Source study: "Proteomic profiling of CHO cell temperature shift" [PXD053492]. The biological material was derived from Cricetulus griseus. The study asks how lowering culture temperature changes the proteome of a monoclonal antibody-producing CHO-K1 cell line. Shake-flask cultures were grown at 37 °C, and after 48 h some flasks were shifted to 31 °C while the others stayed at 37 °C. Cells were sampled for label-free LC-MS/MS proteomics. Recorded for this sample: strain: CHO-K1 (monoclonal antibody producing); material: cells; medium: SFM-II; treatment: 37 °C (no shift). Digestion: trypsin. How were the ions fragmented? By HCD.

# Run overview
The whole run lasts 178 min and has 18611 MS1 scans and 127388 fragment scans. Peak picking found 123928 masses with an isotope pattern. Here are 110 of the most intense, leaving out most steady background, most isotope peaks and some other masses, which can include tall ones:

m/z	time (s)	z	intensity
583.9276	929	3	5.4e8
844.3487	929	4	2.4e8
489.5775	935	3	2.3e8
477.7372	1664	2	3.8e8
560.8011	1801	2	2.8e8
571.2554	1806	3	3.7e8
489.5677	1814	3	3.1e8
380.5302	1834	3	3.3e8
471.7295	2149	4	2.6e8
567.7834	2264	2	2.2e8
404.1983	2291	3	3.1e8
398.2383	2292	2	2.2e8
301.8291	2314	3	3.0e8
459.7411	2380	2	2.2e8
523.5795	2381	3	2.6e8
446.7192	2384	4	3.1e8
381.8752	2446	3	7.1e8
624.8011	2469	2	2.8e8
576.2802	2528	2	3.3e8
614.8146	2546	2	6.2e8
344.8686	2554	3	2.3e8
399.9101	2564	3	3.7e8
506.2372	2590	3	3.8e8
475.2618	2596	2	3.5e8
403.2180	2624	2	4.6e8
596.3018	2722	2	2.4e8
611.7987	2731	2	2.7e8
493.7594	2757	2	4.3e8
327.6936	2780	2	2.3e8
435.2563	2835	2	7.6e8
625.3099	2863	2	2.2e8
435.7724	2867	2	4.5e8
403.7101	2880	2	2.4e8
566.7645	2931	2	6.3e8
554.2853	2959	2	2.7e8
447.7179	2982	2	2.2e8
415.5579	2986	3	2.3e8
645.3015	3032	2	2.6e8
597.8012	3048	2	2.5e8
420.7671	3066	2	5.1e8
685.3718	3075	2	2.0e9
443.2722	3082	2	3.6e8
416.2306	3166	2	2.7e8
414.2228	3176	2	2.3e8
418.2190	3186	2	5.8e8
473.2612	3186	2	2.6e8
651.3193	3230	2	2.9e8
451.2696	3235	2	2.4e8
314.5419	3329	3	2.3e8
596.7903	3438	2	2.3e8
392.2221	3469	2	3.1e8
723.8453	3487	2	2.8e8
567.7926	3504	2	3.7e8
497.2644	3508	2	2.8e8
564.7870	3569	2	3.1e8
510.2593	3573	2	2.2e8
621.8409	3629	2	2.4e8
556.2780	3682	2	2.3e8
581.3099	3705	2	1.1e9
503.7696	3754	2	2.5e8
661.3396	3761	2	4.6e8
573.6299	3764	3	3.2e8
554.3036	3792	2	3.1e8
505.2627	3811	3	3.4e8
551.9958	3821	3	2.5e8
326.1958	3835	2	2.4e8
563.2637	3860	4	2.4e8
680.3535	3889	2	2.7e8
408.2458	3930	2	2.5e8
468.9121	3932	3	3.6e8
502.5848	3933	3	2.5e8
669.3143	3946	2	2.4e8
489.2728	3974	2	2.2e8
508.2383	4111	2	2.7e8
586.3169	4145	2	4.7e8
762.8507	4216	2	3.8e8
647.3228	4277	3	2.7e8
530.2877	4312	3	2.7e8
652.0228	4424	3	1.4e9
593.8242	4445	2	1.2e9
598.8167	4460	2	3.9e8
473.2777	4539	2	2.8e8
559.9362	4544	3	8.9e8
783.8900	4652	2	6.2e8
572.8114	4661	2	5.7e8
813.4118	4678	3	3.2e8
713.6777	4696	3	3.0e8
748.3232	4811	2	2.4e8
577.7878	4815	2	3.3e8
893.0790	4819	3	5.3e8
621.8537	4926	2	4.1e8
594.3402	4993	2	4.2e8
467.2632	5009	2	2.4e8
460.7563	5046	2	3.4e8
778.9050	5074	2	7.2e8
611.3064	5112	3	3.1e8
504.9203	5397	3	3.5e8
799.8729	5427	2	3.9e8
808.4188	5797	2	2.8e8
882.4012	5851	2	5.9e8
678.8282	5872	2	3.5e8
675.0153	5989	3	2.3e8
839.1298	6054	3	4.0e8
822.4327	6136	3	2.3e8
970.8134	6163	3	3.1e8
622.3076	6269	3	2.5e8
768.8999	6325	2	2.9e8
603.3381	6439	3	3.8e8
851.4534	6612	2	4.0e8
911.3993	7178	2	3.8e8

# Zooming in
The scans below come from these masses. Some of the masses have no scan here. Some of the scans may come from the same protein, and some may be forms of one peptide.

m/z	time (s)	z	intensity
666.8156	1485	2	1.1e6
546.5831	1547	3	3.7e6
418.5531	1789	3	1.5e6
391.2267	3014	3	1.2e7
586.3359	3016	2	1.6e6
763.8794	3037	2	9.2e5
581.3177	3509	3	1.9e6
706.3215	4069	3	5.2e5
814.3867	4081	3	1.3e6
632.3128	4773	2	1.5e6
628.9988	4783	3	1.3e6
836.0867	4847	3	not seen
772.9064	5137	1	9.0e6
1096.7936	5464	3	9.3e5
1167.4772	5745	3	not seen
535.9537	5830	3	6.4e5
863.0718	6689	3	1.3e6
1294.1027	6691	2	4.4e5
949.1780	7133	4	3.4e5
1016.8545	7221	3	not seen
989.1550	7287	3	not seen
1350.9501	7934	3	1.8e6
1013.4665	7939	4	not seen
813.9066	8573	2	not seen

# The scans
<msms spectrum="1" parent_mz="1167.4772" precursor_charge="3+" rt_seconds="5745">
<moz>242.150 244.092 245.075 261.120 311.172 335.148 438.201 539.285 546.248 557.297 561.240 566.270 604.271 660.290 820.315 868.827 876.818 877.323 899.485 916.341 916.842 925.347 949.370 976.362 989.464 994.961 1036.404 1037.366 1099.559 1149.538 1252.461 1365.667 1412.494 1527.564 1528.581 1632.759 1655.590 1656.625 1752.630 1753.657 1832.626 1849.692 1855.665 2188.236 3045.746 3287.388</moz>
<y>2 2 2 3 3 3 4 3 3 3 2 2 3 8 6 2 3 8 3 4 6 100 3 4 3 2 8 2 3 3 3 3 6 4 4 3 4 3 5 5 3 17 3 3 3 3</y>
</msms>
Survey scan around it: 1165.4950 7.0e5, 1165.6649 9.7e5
Top hit: LQSLDLSAAAEMTC[Carbamidomethyl]GTPPGADC[Carbamidomethyl]SESEC[Carbamidomethyl]GGPNC[Carbamidomethyl]R with an M+2 precursor
Assignment confidence: 90%
Protein: Laminin subunit beta-1 (H671_5g13632, A0A061I094)
Peak labels: b2+ = 242.150; internal GAD = 244.092; b3-H2O+ = 311.172; y2+ = 335.148; internal PPGAD = 438.201; b5-H2O+ = 539.285; y4+ = 546.248; b5+ = 557.297; y6+ = 660.290; y7+ = 820.315; y16++ = 876.818; y16++ M+1 = 877.323; b9+ = 899.485; y17-H2O++ = 916.341; y17-NH3++ = 916.842; y17++ = 925.347; y8+ = 949.370; y9+ = 1036.404; b11+ = 1099.559; y11+ = 1252.461; y12+ = 1412.494; y15+ = 1655.590; y16+ = 1752.630; y17+ = 1849.692

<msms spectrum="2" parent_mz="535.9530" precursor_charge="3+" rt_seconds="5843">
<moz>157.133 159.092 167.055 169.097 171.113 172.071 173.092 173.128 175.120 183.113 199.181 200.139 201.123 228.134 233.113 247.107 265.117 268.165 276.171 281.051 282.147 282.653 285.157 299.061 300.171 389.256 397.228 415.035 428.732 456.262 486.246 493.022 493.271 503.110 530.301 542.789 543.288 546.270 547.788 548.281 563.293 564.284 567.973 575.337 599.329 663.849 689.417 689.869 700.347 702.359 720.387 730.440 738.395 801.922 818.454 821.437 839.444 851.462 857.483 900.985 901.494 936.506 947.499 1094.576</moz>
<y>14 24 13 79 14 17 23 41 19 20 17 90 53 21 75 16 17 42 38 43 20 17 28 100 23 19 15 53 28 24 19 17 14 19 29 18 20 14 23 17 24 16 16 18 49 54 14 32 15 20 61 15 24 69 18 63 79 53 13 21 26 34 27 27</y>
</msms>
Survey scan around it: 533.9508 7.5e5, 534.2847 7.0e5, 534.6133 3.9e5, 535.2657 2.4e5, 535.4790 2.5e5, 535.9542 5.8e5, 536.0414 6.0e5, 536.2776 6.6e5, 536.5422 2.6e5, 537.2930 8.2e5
Top hit: NIGNLFEEAEKLTK
Assignment confidence: 90%
Protein: Laminin subunit beta-1 (H671_5g13632, A0A061I094)
Peak labels: a2+ = 200.139; b2+ = 228.134; b3+ = 285.157; y9++ = 547.788; y6+ = 689.417; y12++ = 689.869; y7+ = 818.454; y8+ = 947.499; y9+ = 1094.576

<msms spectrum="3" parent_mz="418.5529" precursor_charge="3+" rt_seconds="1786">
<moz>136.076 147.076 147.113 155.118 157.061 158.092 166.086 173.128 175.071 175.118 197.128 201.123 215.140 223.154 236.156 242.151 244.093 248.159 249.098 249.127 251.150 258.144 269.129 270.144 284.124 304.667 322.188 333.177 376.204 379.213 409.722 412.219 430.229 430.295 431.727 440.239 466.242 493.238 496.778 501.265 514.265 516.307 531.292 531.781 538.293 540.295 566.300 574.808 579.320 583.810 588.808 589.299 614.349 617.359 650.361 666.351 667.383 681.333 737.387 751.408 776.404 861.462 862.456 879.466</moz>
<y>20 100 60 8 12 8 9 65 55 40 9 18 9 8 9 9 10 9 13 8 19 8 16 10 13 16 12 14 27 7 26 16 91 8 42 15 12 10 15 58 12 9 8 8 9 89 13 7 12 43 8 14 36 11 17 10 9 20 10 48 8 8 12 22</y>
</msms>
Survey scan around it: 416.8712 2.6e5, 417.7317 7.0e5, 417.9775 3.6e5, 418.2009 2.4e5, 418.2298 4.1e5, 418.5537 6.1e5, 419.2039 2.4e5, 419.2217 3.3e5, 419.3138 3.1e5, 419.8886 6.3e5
Top hit: SSSIQHLAPGEK
Assignment confidence: 99%
Protein: Proliferation marker protein Ki-67 isoform X4 (Mki67, A0A9J7JL39)
Peak labels: a2+ = 147.076; y1+ = 147.113; b2-H2O+ = 157.061; internal SI-CO = 173.128; b2+ = 175.071; internal SI = 201.123; internal HL-CO = 223.154; internal IQ = 242.151; b3-H2O+ = 244.093; internal HL = 251.150; y2-H2O+ = 258.144; internal PGE = 284.124; internal HLA = 322.188; y3+ = 333.177; y7++ = 376.204; y4-H2O+ = 412.219; y4+ = 430.229; y8-NH3++ = 431.727; y8++ = 440.239; internal SIQH = 466.242; y9++ = 496.778; y5+ = 501.265; y10-H2O++ = 531.292; y10-NH3++ = 531.781; y10++ = 540.295; y11-H2O++ = 574.808; y11++ = 583.810; y6+ = 614.349; y7+ = 751.408; y8-H2O+ = 861.462; y8+ = 879.466

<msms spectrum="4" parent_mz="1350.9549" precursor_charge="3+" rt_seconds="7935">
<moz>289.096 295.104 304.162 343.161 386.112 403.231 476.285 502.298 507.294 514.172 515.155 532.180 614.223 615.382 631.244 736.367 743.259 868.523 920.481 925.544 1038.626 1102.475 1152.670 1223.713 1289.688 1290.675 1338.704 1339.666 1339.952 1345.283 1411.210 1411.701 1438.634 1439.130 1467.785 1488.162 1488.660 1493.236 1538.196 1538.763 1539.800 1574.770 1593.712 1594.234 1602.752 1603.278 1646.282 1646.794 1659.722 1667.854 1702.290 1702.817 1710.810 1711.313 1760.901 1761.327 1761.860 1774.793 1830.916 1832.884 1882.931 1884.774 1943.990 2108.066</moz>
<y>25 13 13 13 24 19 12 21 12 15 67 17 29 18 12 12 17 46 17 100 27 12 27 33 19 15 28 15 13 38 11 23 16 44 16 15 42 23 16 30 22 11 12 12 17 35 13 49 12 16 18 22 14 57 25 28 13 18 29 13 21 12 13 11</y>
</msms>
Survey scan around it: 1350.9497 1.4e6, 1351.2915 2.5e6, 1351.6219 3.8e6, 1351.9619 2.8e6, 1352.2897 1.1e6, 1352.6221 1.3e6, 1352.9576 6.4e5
Top hit: QC[Carbamidomethyl]NEVESGYYFTTLDHYIYEAEDANLGPGVIVVER
Assignment confidence: 99%
Protein: Laminin subunit beta-1 (H671_5g13632, A0A061I094)
Peak labels: b2+ = 289.096; y2+ = 304.162; internal NEV = 343.161; b3-NH3+ = 386.112; y3+ = 403.231; y4+ = 502.298; b4-H2O+ = 514.172; b4-NH3+ = 515.155; b4+ = 532.180; b5-NH3+ = 614.223; y5+ = 615.382; b5+ = 631.244; b6-NH3+ = 743.259; y8+ = 868.523; y9+ = 925.544; y10+ = 1038.626; b18-NH3++ = 1102.475; y11+ = 1152.670; y12+ = 1223.713; prec-NH3+++ = 1345.283; y25++ = 1411.210; y25++ M+1 = 1411.701; y14+ = 1467.785; y29++ = 1646.282; y29++ M+1 = 1646.794; y16+ = 1667.854; y30-NH3++ = 1702.290; y30++ = 1710.810; y17+ = 1830.916; y18+ = 1943.990

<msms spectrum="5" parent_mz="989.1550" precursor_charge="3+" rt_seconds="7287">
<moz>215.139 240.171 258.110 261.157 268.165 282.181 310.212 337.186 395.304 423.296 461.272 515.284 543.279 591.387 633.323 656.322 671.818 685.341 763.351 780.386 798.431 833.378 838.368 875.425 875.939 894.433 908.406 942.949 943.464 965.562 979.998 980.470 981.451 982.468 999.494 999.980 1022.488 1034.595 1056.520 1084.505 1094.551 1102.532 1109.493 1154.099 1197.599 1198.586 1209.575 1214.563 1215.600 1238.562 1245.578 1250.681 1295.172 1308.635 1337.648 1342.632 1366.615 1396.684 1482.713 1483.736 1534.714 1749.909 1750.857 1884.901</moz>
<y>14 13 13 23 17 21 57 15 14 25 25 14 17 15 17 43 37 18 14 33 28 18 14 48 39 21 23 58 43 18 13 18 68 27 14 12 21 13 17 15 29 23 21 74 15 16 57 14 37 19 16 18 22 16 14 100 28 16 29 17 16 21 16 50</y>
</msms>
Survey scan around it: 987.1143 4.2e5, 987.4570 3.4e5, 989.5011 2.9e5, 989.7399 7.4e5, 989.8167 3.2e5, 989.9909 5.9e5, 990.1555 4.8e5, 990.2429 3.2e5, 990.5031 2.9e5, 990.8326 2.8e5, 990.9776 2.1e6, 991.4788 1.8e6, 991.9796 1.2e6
Top hit: LATAAEQIC[Carbamidomethyl]SGLPGLSSVDISNFGDSINK with an M+1 precursor
Assignment confidence: 99%
Protein: Proliferation marker protein Ki-67 isoform X4 (Mki67, A0A9J7JL39)
Peak labels: y2+ = 261.157; b3-H2O+ = 268.165; y4+ = 461.272; y6+ = 633.323; b7+ = 685.341; y7-NH3+ = 763.351; y7+ = 780.386; b8+ = 798.431; y17++ = 875.425; y8+ = 894.433; y9+ = 981.451; b11-H2O+ = 1084.505; y10+ = 1094.551; b11+ = 1102.532; b12-H2O+ = 1197.599; b12-NH3+ = 1198.586; y11+ = 1209.575; b12+ = 1215.600; y12+ = 1308.635; y14+ = 1482.713

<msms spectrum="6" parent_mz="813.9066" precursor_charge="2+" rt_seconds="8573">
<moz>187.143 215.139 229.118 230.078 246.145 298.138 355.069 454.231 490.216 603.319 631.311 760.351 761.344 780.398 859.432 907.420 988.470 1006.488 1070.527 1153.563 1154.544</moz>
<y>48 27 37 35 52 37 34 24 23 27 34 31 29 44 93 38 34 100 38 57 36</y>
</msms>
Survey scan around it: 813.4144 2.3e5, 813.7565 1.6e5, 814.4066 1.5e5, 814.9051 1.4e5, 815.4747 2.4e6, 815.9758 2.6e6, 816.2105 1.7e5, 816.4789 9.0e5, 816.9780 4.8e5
Top hit: VPEGAYLEFFIDNI
Assignment confidence: 90%
Protein: Laminin subunit beta-1 (H671_5g13632, A0A061I094)
Peak labels: y2-NH3+ = 229.118; internal DN = 230.078; y2+ = 246.145; b5+ = 454.231; y5-H2O+ = 603.319; internal PEGAYL = 631.311; b8+ = 859.432; b9-H2O+ = 988.470; b9+ = 1006.488; b10+ = 1153.563

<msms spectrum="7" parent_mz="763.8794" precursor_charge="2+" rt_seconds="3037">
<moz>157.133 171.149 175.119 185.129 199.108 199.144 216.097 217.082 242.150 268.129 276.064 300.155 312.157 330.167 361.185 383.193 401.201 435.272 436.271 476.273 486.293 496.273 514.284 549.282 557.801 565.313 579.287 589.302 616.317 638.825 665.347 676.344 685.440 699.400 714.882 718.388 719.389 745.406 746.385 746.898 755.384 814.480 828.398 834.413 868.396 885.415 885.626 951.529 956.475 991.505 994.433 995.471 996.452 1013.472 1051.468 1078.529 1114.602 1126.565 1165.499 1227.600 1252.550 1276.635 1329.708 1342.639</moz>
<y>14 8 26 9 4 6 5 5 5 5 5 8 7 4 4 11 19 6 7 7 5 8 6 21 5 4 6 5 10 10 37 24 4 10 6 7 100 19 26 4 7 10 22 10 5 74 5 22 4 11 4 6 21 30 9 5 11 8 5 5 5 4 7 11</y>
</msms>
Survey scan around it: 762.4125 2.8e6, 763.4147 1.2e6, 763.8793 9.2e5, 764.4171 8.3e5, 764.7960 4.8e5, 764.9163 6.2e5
Top hit: AIDTLQGPDNNNVR
Assignment confidence: 99%
Protein: Proliferation marker protein Ki-67 isoform X4 (Mki67, A0A9J7JL39)
Peak labels: a2+ = 157.133; y1+ = 175.119; b2+ = 185.129; b3+ = 300.155; internal IDT-H2O = 312.157; internal IDT = 330.167; b4-H2O+ = 383.193; b4+ = 401.201; a5+ = 486.293; b5-H2O+ = 496.273; b5+ = 514.284; y5+ = 616.317; y7+ = 828.398; y8-NH3+ = 868.396; y8+ = 885.415; y9-H2O+ = 995.471; y9-NH3+ = 996.452; y9+ = 1013.472; y10+ = 1126.565; y11+ = 1227.600; y12+ = 1342.639

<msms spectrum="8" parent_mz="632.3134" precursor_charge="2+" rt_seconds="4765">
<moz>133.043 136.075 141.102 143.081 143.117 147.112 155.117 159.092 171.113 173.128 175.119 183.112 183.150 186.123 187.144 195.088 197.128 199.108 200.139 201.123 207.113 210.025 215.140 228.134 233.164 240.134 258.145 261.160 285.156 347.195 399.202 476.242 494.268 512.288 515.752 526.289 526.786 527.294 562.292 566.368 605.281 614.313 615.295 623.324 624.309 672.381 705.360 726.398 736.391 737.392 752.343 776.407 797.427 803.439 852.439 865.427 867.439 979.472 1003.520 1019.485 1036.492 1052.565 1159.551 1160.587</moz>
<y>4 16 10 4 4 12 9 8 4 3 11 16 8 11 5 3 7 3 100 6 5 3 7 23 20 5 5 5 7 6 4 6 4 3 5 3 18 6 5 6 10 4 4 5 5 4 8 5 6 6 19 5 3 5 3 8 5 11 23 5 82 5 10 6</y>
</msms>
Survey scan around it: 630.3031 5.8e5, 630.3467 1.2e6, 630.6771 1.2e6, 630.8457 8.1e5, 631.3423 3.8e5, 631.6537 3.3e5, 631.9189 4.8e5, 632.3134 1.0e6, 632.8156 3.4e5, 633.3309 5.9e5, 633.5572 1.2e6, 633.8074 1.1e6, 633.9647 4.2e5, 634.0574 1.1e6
Compared with scan 2, the neutral mass is about 342.22 Da lighter. Shared peaks include that scan's b2+ and b3+. Moved by the same mass: scan 2's y6+ to 347.195 (y3+ here), y8+ to 605.281 (y5+ here), y9+ to 752.343 (y6+ here).
Top hit: NIGNLFEEAEK
Assignment confidence: 99%
Protein: Laminin subunit beta-1 (H671_5g13632, A0A061I094)
Peak labels: internal IG-CO = 143.117; y1+ = 147.112; internal IG = 171.113; a2+ = 200.139; b2+ = 228.134; internal LF-CO = 233.164; y2-H2O+ = 258.145; internal LF = 261.160; b3+ = 285.156; y3+ = 347.195; b4+ = 399.202; y4+ = 476.242; b5-H2O+ = 494.268; b5+ = 512.288; y5+ = 605.281; y6+ = 752.343; y7+ = 865.427; y8+ = 979.472; y9-NH3+ = 1019.485; y9+ = 1036.492

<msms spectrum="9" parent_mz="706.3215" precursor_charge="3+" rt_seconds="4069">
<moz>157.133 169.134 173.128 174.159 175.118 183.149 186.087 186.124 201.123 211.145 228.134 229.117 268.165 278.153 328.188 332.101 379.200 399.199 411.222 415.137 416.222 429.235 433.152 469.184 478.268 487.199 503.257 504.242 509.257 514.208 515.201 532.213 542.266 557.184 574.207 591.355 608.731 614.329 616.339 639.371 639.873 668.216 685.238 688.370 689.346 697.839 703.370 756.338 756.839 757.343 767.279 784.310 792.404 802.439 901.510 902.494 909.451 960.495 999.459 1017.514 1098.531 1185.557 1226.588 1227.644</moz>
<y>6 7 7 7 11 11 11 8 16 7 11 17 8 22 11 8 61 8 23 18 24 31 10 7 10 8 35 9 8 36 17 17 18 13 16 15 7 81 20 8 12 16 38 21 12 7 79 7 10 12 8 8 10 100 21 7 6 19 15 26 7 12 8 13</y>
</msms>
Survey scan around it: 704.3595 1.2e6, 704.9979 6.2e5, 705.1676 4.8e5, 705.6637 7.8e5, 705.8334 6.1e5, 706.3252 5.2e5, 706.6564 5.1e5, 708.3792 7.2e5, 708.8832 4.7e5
Top hit: C[Carbamidomethyl]GNTVPDDDNQVVSLSPGSR
Assignment confidence: 99%
Protein: Laminin subunit beta-1 (H671_5g13632, A0A061I094)
Peak labels: y1+ = 175.118; b3+ = 332.101; y4-NH3+ = 399.199; b4-H2O+ = 415.137; y4+ = 416.222; b4+ = 433.152; y5+ = 503.257; b5-H2O+ = 514.208; b5+ = 532.213; internal PDDDN = 557.184; y6+ = 616.339; internal PDDDNQ = 685.238; y7+ = 703.370; y8+ = 802.439; y9+ = 901.510

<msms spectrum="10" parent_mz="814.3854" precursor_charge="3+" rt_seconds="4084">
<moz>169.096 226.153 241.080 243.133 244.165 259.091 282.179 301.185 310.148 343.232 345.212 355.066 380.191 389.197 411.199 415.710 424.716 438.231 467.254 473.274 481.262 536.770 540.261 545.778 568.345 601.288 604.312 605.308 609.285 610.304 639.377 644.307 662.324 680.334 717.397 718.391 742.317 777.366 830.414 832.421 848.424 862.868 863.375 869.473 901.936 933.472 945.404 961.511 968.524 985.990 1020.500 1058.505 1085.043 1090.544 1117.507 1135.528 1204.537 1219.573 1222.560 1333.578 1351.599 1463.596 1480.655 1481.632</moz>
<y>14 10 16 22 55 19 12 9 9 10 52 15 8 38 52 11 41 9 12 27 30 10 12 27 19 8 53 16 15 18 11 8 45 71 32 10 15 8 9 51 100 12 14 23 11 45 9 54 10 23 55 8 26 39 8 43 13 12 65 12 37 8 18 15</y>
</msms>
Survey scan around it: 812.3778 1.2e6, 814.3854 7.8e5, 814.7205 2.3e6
Top hit: ATHTPTAPALEESDSTDIMQTPK
Assignment confidence: 99%
Protein: Proliferation marker protein Ki-67 isoform X4 (Mki67, A0A9J7JL39)
Peak labels: internal AP = 169.096; y2-H2O+ = 226.153; internal EE-H2O = 241.080; internal LE = 243.133; y2+ = 244.165; internal EE = 259.091; internal PAL = 282.179; b3+ = 310.148; y3+ = 345.212; b8-H2O++ = 380.191; b8++ = 389.197; b4+ = 411.199; b9-H2O++ = 415.710; b9++ = 424.716; internal PTAPA = 438.231; y4+ = 473.274; b10++ = 481.262; b11-H2O++ = 536.770; b11++ = 545.778; b12-H2O++ = 601.288; y5+ = 604.312; b12++ = 610.304; b7-H2O+ = 662.324; b7+ = 680.334; y6+ = 717.397; b9-H2O+ = 830.414; y7+ = 832.421; b9+ = 848.424; y8+ = 933.472; b10+ = 961.511; y9+ = 1020.500; b11+ = 1090.544; y10-H2O+ = 1117.507; y10+ = 1135.528; y11-H2O+ = 1204.537; y11+ = 1222.560; y12-H2O+ = 1333.578; y12+ = 1351.599; y13+ = 1480.655

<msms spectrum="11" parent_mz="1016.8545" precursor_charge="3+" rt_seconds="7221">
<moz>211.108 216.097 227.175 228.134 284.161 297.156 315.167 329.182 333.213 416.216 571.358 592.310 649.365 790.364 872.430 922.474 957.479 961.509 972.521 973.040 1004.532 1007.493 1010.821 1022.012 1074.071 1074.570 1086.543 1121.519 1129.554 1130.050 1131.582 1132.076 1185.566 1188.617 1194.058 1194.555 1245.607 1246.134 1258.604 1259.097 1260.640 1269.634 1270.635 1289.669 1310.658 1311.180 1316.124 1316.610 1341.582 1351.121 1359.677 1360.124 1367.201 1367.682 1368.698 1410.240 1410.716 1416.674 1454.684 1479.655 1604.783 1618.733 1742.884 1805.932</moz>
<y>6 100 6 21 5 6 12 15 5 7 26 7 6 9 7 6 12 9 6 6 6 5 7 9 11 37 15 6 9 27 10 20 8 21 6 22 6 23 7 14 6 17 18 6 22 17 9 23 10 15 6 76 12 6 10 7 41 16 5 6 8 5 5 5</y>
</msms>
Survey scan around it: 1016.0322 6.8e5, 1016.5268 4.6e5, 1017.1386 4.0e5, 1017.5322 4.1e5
Top hit: VQSLEDLDGFQELFQ[Deamidated]TPVGTRDPVTVR with an M+1 precursor
Assignment confidence: 55%
Other contenders: VQSLEDLDGFQ[Deamidated]ELFQTPVGTRDPVTVR with an M+1 precursor, probability 35%
Protein: Proliferation marker protein Ki-67 isoform X4 (Mki67, A0A9J7JL39)
Peak labels, assuming the first: b2-NH3+ = 211.108; b2+ = 228.134; b3-H2O+ = 297.156; b3+ = 315.167; internal QSL = 329.182; y5+ = 571.358; y12++ = 649.365; y17++ = 972.521; y19++ = 1074.570; y20++ = 1132.076; y21++ = 1188.617; y22++ = 1246.134; y23++ = 1310.658; y24++ = 1367.201; y25++ = 1410.716

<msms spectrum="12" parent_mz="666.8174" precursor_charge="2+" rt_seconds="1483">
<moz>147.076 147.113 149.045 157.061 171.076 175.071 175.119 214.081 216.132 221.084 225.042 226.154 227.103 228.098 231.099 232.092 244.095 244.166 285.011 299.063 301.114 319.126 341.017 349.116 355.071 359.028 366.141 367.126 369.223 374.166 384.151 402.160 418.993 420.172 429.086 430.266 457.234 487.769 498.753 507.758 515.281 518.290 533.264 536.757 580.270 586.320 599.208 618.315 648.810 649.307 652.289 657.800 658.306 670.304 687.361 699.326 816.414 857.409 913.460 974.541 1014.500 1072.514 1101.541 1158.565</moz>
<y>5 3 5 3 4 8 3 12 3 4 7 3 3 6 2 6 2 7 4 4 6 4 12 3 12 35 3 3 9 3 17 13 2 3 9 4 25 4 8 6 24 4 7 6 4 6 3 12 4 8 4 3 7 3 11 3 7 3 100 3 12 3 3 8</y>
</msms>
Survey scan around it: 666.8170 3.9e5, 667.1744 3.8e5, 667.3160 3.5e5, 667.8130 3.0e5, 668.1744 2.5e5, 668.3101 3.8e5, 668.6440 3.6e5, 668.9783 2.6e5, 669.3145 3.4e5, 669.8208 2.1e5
Top hit: SSGSTPETAPSSPK
Assignment confidence: 99%
Protein: Proliferation marker protein Ki-67 isoform X4 (Mki67, A0A9J7JL39)
Peak labels: a2+ = 147.076; y1+ = 147.113; b2-H2O+ = 157.061; b2+ = 175.071; b3-H2O+ = 214.081; y2-H2O+ = 226.154; internal PE = 227.103; internal ET = 231.099; b3+ = 232.092; y2+ = 244.166; b4-H2O+ = 301.114; b4+ = 319.126; b5-H2O+ = 402.160; b5+ = 420.172; y9++ = 457.234; y10-H2O++ = 498.753; y10++ = 507.758; y5+ = 515.281; y6+ = 586.320; prec-NH3++ = 658.306; y7+ = 687.361; y8+ = 816.414; y9+ = 913.460; y10+ = 1014.500; y11+ = 1101.541; y12+ = 1158.565

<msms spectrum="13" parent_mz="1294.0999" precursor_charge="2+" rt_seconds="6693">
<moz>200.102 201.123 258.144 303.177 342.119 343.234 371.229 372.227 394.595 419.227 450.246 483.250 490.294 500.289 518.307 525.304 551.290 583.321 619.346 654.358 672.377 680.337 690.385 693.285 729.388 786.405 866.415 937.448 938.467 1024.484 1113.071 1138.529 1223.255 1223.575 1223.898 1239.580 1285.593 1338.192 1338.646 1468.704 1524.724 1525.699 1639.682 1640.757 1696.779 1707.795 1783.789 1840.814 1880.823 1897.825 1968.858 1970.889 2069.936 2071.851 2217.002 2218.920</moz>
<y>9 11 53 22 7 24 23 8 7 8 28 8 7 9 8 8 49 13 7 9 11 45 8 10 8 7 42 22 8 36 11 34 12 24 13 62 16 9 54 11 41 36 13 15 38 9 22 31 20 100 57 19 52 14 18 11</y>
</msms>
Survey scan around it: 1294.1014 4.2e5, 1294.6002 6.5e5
Top hit: SLGIFTAGGSGDGEVTNSAWETFQR
Assignment confidence: 99%
Protein: Laminin subunit beta-1 (H671_5g13632, A0A061I094)
Peak labels: b2+ = 201.123; b3+ = 258.144; y2+ = 303.177; a4+ = 343.234; b4+ = 371.229; internal GIFT = 419.227; y3+ = 450.246; b5-H2O+ = 500.289; b5+ = 518.307; y4+ = 551.290; b6+ = 619.346; b7-H2O+ = 672.377; y5+ = 680.337; b7+ = 690.385; b8-H2O+ = 729.388; b9-H2O+ = 786.405; y6+ = 866.415; y7+ = 937.448; y8+ = 1024.484; y9+ = 1138.529; y10+ = 1239.580; prec-NH3++ = 1285.593; y11+ = 1338.646; y13+ = 1524.724; y15+ = 1696.779; y16+ = 1783.789; y17+ = 1840.814; y18-NH3+ = 1880.823; y18+ = 1897.825; y19+ = 1968.858; y20+ = 2069.936; y21+ = 2217.002

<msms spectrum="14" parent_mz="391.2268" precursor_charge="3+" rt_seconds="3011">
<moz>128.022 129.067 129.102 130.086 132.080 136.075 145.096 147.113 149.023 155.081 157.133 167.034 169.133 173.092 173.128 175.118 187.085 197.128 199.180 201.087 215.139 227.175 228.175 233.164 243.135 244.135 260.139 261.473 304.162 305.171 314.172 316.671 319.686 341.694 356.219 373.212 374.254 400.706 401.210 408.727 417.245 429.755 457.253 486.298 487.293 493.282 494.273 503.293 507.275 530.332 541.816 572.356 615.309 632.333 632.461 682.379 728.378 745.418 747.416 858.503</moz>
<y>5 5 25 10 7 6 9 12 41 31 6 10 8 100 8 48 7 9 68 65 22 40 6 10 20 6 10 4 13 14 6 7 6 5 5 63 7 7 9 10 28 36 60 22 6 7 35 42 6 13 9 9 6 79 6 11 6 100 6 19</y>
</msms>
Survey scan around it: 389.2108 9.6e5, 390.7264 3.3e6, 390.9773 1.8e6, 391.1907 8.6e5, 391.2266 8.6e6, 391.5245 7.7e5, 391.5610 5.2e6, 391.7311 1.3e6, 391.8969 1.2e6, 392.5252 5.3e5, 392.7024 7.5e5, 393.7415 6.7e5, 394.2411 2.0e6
Top hit: AELLLEEAKR
Assignment confidence: 99%
Protein: Laminin subunit beta-1 (H671_5g13632, A0A061I094)
Peak labels: a2+ = 173.092; y1+ = 175.118; internal LL-CO = 199.180; b2+ = 201.087; internal EL-CO = 215.139; internal LL = 227.175; internal EL = 243.135; b3+ = 314.172; y5++ = 316.671; internal ELL = 356.219; y6++ = 373.212; y3+ = 374.254; y7++ = 429.755; y8++ = 486.298; y4+ = 503.293; y9-H2O++ = 541.816; y5-NH3+ = 615.309; y5+ = 632.333; y6+ = 745.418; y7+ = 858.503

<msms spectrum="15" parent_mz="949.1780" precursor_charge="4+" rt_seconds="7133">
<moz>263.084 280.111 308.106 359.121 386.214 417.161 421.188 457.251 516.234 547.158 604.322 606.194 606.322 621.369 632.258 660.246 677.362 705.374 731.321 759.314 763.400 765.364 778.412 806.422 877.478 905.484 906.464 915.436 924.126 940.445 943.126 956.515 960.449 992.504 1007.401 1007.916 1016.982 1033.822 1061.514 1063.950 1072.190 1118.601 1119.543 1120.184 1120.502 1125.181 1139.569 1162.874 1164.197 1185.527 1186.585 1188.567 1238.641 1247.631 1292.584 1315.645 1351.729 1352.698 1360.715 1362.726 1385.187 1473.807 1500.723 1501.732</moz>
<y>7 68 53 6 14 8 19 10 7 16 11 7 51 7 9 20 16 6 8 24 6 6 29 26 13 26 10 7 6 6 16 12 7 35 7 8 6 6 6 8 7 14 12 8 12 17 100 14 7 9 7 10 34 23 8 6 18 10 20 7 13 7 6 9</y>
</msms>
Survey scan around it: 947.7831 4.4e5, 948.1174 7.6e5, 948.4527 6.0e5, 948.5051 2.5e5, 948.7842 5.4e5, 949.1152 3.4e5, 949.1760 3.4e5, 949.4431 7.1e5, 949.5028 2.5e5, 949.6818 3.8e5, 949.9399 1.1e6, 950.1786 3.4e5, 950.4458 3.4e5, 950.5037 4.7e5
Top hit: C[Carbamidomethyl]FIC[Carbamidomethyl]DSQDPYHEAFNPDSHLIENVVTTFAPNR
Assignment confidence: 90%
Protein: Laminin subunit beta-1 (H671_5g13632, A0A061I094)
Peak labels: a2+ = 280.111; b2+ = 308.106; y3+ = 386.214; b3+ = 421.188; y4+ = 457.251; y5+ = 604.322; y6+ = 705.374; y7+ = 806.422; y8+ = 905.484; y10+ = 1118.601; y29+++ = 1125.181; y30+++ = 1162.874; y11+ = 1247.631; y12+ = 1360.715; y13+ = 1473.807

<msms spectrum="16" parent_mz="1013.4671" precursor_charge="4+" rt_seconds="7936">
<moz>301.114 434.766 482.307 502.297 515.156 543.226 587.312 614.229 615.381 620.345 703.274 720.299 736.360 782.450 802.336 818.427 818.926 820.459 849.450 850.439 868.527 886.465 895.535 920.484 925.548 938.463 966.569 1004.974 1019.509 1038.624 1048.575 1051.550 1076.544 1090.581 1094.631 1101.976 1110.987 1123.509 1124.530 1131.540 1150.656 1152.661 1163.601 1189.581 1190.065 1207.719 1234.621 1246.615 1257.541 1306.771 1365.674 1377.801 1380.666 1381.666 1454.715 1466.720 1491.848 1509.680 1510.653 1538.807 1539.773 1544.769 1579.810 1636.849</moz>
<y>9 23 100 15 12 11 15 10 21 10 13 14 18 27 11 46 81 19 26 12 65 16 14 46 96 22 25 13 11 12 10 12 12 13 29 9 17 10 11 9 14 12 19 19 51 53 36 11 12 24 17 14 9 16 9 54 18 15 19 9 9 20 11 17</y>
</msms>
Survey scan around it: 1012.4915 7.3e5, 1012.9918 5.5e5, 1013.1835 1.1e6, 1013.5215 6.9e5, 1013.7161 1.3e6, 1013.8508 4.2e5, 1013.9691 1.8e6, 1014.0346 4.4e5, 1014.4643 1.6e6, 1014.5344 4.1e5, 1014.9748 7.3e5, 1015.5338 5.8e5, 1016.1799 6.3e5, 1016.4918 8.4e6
The same neutral mass as scan 4, at another charge and at about the same time. Recurring here: scan 4's y4+, y5+, y8+, y9+, y10+ and y11+.
Top hit: QC[Carbamidomethyl]NEVESGYYFTTLDHYIYEAEDANLGPGVIVVER
Assignment confidence: 60%
Other contenders: none of these, probability 40%
Protein: Laminin subunit beta-1 (H671_5g13632, A0A061I094), if the peptide is right
Peak labels: internal DAN = 301.114; y8++ = 434.766; y4+ = 502.297; b4-NH3+ = 515.156; b5-NH3+ = 614.229; y5+ = 615.381; y8+ = 868.527; y9+ = 925.548; y10+ = 1038.624; b18-H2O++ = 1101.976; b18++ = 1110.987; y11+ = 1152.661; y15+ = 1538.807
Probable second peptide in the scan: ADC[Carbamidomethyl]TITMADSDLLALMTGK, charge 2, m/z 1013.97; its peaks: y6+ = 620.345; y11+ = 1163.601; y13+ = 1365.674; y14+ = 1466.720; y15+ = 1579.810

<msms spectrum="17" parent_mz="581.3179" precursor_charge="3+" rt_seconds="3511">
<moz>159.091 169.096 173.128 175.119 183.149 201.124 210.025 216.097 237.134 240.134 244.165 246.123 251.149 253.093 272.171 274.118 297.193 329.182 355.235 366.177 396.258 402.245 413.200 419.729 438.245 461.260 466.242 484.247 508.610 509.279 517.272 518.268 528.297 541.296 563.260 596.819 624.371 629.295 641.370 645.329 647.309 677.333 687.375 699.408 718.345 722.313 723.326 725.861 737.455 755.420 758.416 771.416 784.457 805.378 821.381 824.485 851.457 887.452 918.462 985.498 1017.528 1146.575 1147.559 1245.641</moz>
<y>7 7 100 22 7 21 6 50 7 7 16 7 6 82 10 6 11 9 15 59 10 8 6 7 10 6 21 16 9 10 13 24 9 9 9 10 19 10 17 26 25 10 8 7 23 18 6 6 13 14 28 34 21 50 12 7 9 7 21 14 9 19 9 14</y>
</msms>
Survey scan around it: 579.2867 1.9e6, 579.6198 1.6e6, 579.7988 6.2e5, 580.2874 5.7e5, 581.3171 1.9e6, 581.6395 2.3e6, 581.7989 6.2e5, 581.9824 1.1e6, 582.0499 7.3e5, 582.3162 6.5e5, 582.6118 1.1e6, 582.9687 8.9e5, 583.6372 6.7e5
Top hit: SIPAKVEVLSAETQNR
Assignment confidence: 99%
Protein: Proliferation marker protein Ki-67 isoform X4 (Mki67, A0A9J7JL39)
Peak labels: a2+ = 173.128; y1+ = 175.119; b2+ = 201.124; internal PAK = 297.193; internal PAKV = 396.258; y4+ = 518.268; internal PAKVEV = 624.371; y5-H2O+ = 629.295; y5+ = 647.309; y12++ = 687.375; y6+ = 718.345; y14++ = 771.416; y7+ = 805.378; b8+ = 824.485; y8+ = 918.462; y9+ = 1017.528; y10+ = 1146.575; y11+ = 1245.641
Probable second peptide in the scan: RNLGSINTELQDVQR, charge 3, m/z 581.64; its peaks: y3+ = 402.245; y4+ = 517.272; b6+ = 641.370; y5+ = 645.329; b7+ = 755.420; y6+ = 758.416; y7+ = 887.452; b9+ = 985.498

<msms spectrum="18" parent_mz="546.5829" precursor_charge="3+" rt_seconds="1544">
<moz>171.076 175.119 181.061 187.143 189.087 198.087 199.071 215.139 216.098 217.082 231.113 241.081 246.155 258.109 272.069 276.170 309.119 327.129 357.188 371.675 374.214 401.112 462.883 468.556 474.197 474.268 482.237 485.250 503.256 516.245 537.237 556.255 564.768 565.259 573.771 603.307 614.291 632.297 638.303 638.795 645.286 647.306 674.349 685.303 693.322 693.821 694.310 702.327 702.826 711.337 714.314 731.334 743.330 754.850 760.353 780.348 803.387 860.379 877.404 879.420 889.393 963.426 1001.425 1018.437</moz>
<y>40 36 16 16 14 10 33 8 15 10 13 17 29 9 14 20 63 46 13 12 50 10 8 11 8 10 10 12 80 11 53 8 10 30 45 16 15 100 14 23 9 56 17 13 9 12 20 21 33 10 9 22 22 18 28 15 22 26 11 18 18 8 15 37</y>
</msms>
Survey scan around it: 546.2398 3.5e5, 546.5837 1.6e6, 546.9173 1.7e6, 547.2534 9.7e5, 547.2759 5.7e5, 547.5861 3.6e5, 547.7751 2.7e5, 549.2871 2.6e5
Top hit: ESQFKEEQEEQAR
Assignment confidence: 99%
Protein: Laminin subunit beta-1 (H671_5g13632, A0A061I094)
Peak labels: y1+ = 175.119; a2+ = 189.087; internal SQ-H2O = 198.087; b2-H2O+ = 199.071; internal SQ = 216.098; b2+ = 217.082; y2+ = 246.155; internal EQ = 258.109; internal FK = 276.170; b3-H2O+ = 327.129; y3-NH3+ = 357.188; y6-H2O++ = 371.675; y3+ = 374.214; b4-H2O+ = 474.197; y4-H2O+ = 485.250; y4+ = 503.256; y9-H2O++ = 564.768; y9-NH3++ = 565.259; y9++ = 573.771; y5-H2O+ = 614.291; y5+ = 632.297; y10-H2O++ = 638.303; y10-NH3++ = 638.795; y10++ = 647.306; y11-H2O++ = 702.327; y11-NH3++ = 702.826; y11++ = 711.337; b6-H2O+ = 731.334; y6-NH3+ = 743.330; y12++ = 754.850; y6+ = 760.353; b7-H2O+ = 860.379; y7+ = 889.393; y8+ = 1018.437
Probable second peptide in the scan: QC[Carbamidomethyl]EAEEAVR, charge 2, m/z 546.24; its peaks: y4+ = 474.268; y5+ = 603.307; y6+ = 674.349; y7+ = 803.387

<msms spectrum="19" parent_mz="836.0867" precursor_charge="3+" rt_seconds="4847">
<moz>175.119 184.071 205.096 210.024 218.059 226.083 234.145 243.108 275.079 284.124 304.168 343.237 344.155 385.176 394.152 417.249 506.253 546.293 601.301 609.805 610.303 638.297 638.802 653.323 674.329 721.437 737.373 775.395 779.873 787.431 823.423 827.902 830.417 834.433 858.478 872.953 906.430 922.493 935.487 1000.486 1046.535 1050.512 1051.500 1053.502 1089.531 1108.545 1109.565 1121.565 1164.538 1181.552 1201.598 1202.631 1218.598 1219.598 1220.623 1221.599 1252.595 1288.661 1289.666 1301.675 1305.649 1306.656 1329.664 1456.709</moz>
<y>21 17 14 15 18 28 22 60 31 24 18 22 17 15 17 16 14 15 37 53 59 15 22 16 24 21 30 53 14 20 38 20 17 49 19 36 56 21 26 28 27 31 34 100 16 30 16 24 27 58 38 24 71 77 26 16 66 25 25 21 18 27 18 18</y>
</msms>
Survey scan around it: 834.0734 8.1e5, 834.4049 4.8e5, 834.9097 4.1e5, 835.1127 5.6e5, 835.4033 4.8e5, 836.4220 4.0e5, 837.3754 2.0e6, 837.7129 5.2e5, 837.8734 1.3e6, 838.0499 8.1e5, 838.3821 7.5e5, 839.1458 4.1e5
Top hit: NQTPVKVEYAASPADTPENLFSK
Assignment confidence: 90%
Protein: Proliferation marker protein Ki-67 isoform X4 (Mki67, A0A9J7JL39)
Peak labels: b2-NH3+ = 226.083; y2+ = 234.145; b2+ = 243.108; internal PAD = 284.124; b3+ = 344.155; y11-NH3++ = 601.301; y11++ = 609.805; y11++ M+1 = 610.303; y12++ = 653.323; y6+ = 737.373; b16-H2O++ = 827.902; prec-NH3+++ = 830.417; y7+ = 834.433; y8+ = 935.487; y9+ = 1050.512; y10+ = 1121.565; b11+ = 1201.598; y11+ = 1218.598; y11+ M+1 = 1219.598; b12+ = 1288.661; b12+ M+1 = 1289.666; y12+ = 1305.649; y12+ M+1 = 1306.656

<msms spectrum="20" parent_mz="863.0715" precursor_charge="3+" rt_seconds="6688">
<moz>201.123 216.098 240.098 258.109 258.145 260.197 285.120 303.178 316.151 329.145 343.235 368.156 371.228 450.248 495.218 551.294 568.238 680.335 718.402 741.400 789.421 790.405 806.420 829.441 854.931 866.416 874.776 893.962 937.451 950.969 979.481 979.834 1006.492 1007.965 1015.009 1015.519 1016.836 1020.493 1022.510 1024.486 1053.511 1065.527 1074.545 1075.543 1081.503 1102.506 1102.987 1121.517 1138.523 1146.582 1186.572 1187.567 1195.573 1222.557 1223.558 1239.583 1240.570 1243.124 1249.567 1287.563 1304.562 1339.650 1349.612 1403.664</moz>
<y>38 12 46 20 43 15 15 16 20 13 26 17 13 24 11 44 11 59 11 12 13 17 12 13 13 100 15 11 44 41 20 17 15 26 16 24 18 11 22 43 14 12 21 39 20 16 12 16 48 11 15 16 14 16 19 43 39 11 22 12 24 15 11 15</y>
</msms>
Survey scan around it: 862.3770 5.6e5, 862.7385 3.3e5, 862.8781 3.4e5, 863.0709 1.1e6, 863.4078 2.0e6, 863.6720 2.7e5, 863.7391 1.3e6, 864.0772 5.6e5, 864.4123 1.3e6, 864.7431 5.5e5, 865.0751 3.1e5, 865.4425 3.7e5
Same neutral mass as scan 13, at another charge and at about the same time. The peaks in common include scan 13's y3+, y4+, y5+, y6+, y7+, y8+, y9+ and y10+.
Top hit: SLGIFTAGGSGDGEVTNSAWETFQR
Assignment confidence: 99%
Protein: Laminin subunit beta-1 (H671_5g13632, A0A061I094)
Peak labels: b2+ = 201.123; internal TN = 216.098; b3+ = 258.145; y2+ = 303.178; a4+ = 343.235; b4+ = 371.228; y3+ = 450.248; y4+ = 551.294; y5+ = 680.335; y6+ = 866.416; y7+ = 937.451; y8+ = 1024.486; b13-H2O+ = 1102.506; y9-NH3+ = 1121.517; y9+ = 1138.523; y10-NH3+ = 1222.557; y10-NH3+ M+1 = 1223.558; y10+ = 1239.583; b14+ = 1249.567

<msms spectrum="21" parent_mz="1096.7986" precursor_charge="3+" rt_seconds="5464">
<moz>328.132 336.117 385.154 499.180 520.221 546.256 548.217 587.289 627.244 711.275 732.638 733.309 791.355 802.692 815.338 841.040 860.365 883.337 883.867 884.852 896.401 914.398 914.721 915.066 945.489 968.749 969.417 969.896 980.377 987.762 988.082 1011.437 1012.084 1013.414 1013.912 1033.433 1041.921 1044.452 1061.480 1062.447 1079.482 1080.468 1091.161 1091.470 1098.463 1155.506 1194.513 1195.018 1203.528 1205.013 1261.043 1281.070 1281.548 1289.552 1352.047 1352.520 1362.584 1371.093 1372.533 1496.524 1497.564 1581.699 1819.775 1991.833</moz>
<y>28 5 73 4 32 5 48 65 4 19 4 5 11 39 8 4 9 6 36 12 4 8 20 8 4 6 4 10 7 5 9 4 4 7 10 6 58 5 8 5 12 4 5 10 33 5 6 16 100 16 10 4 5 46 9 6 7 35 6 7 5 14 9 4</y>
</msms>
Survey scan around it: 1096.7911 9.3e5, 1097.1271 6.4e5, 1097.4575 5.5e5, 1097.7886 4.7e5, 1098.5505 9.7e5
Top hit: C[Pyro-carbamidomethyl]LAGYYGDPIIGSGDHC[Carbamidomethyl]RPC[Carbamidomethyl]PC[Carbamidomethyl]PDGPNSGR
Assignment confidence: 70%
Other contenders: none of these, probability 30%
Protein: Laminin subunit beta-1 (H671_5g13632, A0A061I094), if the peptide is right
Peak labels: b3+ = 328.132; internal YGD = 336.117; b4+ = 385.154; internal YYGD = 499.180; y10-NH3++ = 520.221; b5+ = 548.217; y6+ = 587.289; b6+ = 711.275; y14++ = 815.338; b8+ = 883.337; y15++ = 883.867; y17++ = 969.896; b9+ = 980.377; y28+++ = 1011.437; y18++ = 1013.414; y18++ M+1 = 1013.912; y19++ = 1041.921; y20++ = 1098.463; y22-H2O++ = 1194.513; y22-NH3++ = 1195.018; y22++ = 1203.528; y23++ = 1261.043; y24++ = 1289.552; y25-NH3++ = 1362.584; y25++ = 1371.093

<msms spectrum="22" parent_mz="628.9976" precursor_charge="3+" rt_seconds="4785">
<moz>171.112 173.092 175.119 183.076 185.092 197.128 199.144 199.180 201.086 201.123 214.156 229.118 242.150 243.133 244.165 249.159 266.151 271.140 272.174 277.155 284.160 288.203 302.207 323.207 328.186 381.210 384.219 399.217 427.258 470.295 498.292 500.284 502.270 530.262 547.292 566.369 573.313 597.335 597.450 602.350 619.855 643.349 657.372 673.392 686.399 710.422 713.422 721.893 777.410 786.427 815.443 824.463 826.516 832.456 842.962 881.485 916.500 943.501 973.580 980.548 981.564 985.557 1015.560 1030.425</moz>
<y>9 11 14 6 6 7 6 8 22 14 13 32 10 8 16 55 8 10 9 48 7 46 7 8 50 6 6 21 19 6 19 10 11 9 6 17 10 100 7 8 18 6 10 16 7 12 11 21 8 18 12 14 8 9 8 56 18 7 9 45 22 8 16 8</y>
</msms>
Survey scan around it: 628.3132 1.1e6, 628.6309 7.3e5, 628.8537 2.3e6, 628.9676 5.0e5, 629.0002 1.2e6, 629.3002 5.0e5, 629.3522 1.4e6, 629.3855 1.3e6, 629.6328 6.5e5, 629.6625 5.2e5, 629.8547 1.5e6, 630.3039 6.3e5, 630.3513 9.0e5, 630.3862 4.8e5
Top hit: EALEEAEKAQIAAEAAIK
Assignment confidence: 90%
Protein: Laminin subunit beta-1 (H671_5g13632, A0A061I094)
Peak labels: a2+ = 173.092; b2-H2O+ = 183.076; b2+ = 201.086; y7-H2O++ = 328.186; y6+ = 602.350; y13++ = 657.372; y7+ = 673.392; y14++ = 721.893; y15-H2O++ = 777.410; y15++ = 786.427; y16++ = 842.962; y10+ = 985.557
Probable second peptide in the scan: IYVGNLPPDIR, charge 2, m/z 628.85; its peaks: y1+ = 175.119; b2+ = 277.155; y2+ = 288.203; y4+ = 500.284; y5+ = 597.335; y6+ = 710.422; y7+ = 824.463; y8+ = 881.485; y9+ = 980.548

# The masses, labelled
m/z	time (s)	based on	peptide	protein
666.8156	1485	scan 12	SSGSTPETAPSSPK	Mki67
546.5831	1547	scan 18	ESQFKEEQEEQAR	Laminin subunit beta-1 (A0A061I094)
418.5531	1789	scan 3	SSSIQHLAPGEK	Mki67
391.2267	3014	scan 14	AELLLEEAKR	Laminin subunit beta-1 (A0A061I094)
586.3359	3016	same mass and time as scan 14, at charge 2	AELLLEEAKR	Laminin subunit beta-1 (A0A061I094)
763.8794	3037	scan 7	AIDTLQGPDNNNVR	Mki67
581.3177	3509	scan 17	SIPAKVEVLSAETQNR	Mki67
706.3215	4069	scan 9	C[Carbamidomethyl]GNTVPDDDNQVVSLSPGSR	Laminin subunit beta-1 (A0A061I094)
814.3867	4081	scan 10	ATHTPTAPALEESDSTDIMQTPK	Mki67
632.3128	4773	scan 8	NIGNLFEEAEK	Laminin subunit beta-1 (A0A061I094)
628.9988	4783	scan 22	EALEEAEKAQIAAEAAIK	Laminin subunit beta-1 (A0A061I094)
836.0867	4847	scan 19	NQTPVKVEYAASPADTPENLFSK	Mki67
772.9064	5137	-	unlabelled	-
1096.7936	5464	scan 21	C[Pyro-carbamidomethyl]LAGYYGDPIIGSGDHC[Carbamidomethyl]RPC[Carbamidomethyl]PC[Carbamidomethyl]PDGPNSGR (uncertain)	Laminin subunit beta-1 (A0A061I094), if the peptide is right
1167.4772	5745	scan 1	LQSLDLSAAAEMTC[Carbamidomethyl]GTPPGADC[Carbamidomethyl]SESEC[Carbamidomethyl]GGPNC[Carbamidomethyl]R with an M+2 precursor	Laminin subunit beta-1 (A0A061I094)
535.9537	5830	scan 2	NIGNLFEEAEKLTK	Laminin subunit beta-1 (A0A061I094)
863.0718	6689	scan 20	SLGIFTAGGSGDGEVTNSAWETFQR	Laminin subunit beta-1 (A0A061I094)
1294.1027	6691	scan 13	SLGIFTAGGSGDGEVTNSAWETFQR	Laminin subunit beta-1 (A0A061I094)
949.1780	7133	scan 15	C[Carbamidomethyl]FIC[Carbamidomethyl]DSQDPYHEAFNPDSHLIENVVTTFAPNR	Laminin subunit beta-1 (A0A061I094)
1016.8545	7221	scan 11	VQSLEDLDGFQELFQ[Deamidated]TPVGTRDPVTVR with an M+1 precursor (uncertain)	Mki67
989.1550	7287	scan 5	LATAAEQIC[Carbamidomethyl]SGLPGLSSVDISNFGDSINK with an M+1 precursor	Mki67
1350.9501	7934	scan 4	QC[Carbamidomethyl]NEVESGYYFTTLDHYIYEAEDANLGPGVIVVER	Laminin subunit beta-1 (A0A061I094)
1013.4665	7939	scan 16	QC[Carbamidomethyl]NEVESGYYFTTLDHYIYEAEDANLGPGVIVVER (uncertain)	Laminin subunit beta-1 (A0A061I094), if the peptide is right
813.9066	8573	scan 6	VPEGAYLEFFIDNI	Laminin subunit beta-1 (A0A061I094)

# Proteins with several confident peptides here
- Scans 1, 2, 4, 6, 8, 9, 13, 14, 15, 18, 20 and 22: 11 peptides of Laminin subunit beta-1 (H671_5g13632, A0A061I094). These scans cover residues 124-155, 613-647, 665-678, 717-736, 786-810, 1319-1332, 1438-1450, 1459-1491, 1645-1654 and 1671-1688 of its 1860 residues. Scans 16 and 21 may belong here too.
- Scans 3, 5, 7, 10, 11, 12, 17 and 19: 8 peptides of Proliferation marker protein Ki-67 isoform X4 (Mki67, A0A9J7JL39). These scans cover residues 283-296, 377-399, 403-430, 443-471, 1339-1365, 1538-1560 and 1900-1913 of its 3583 residues.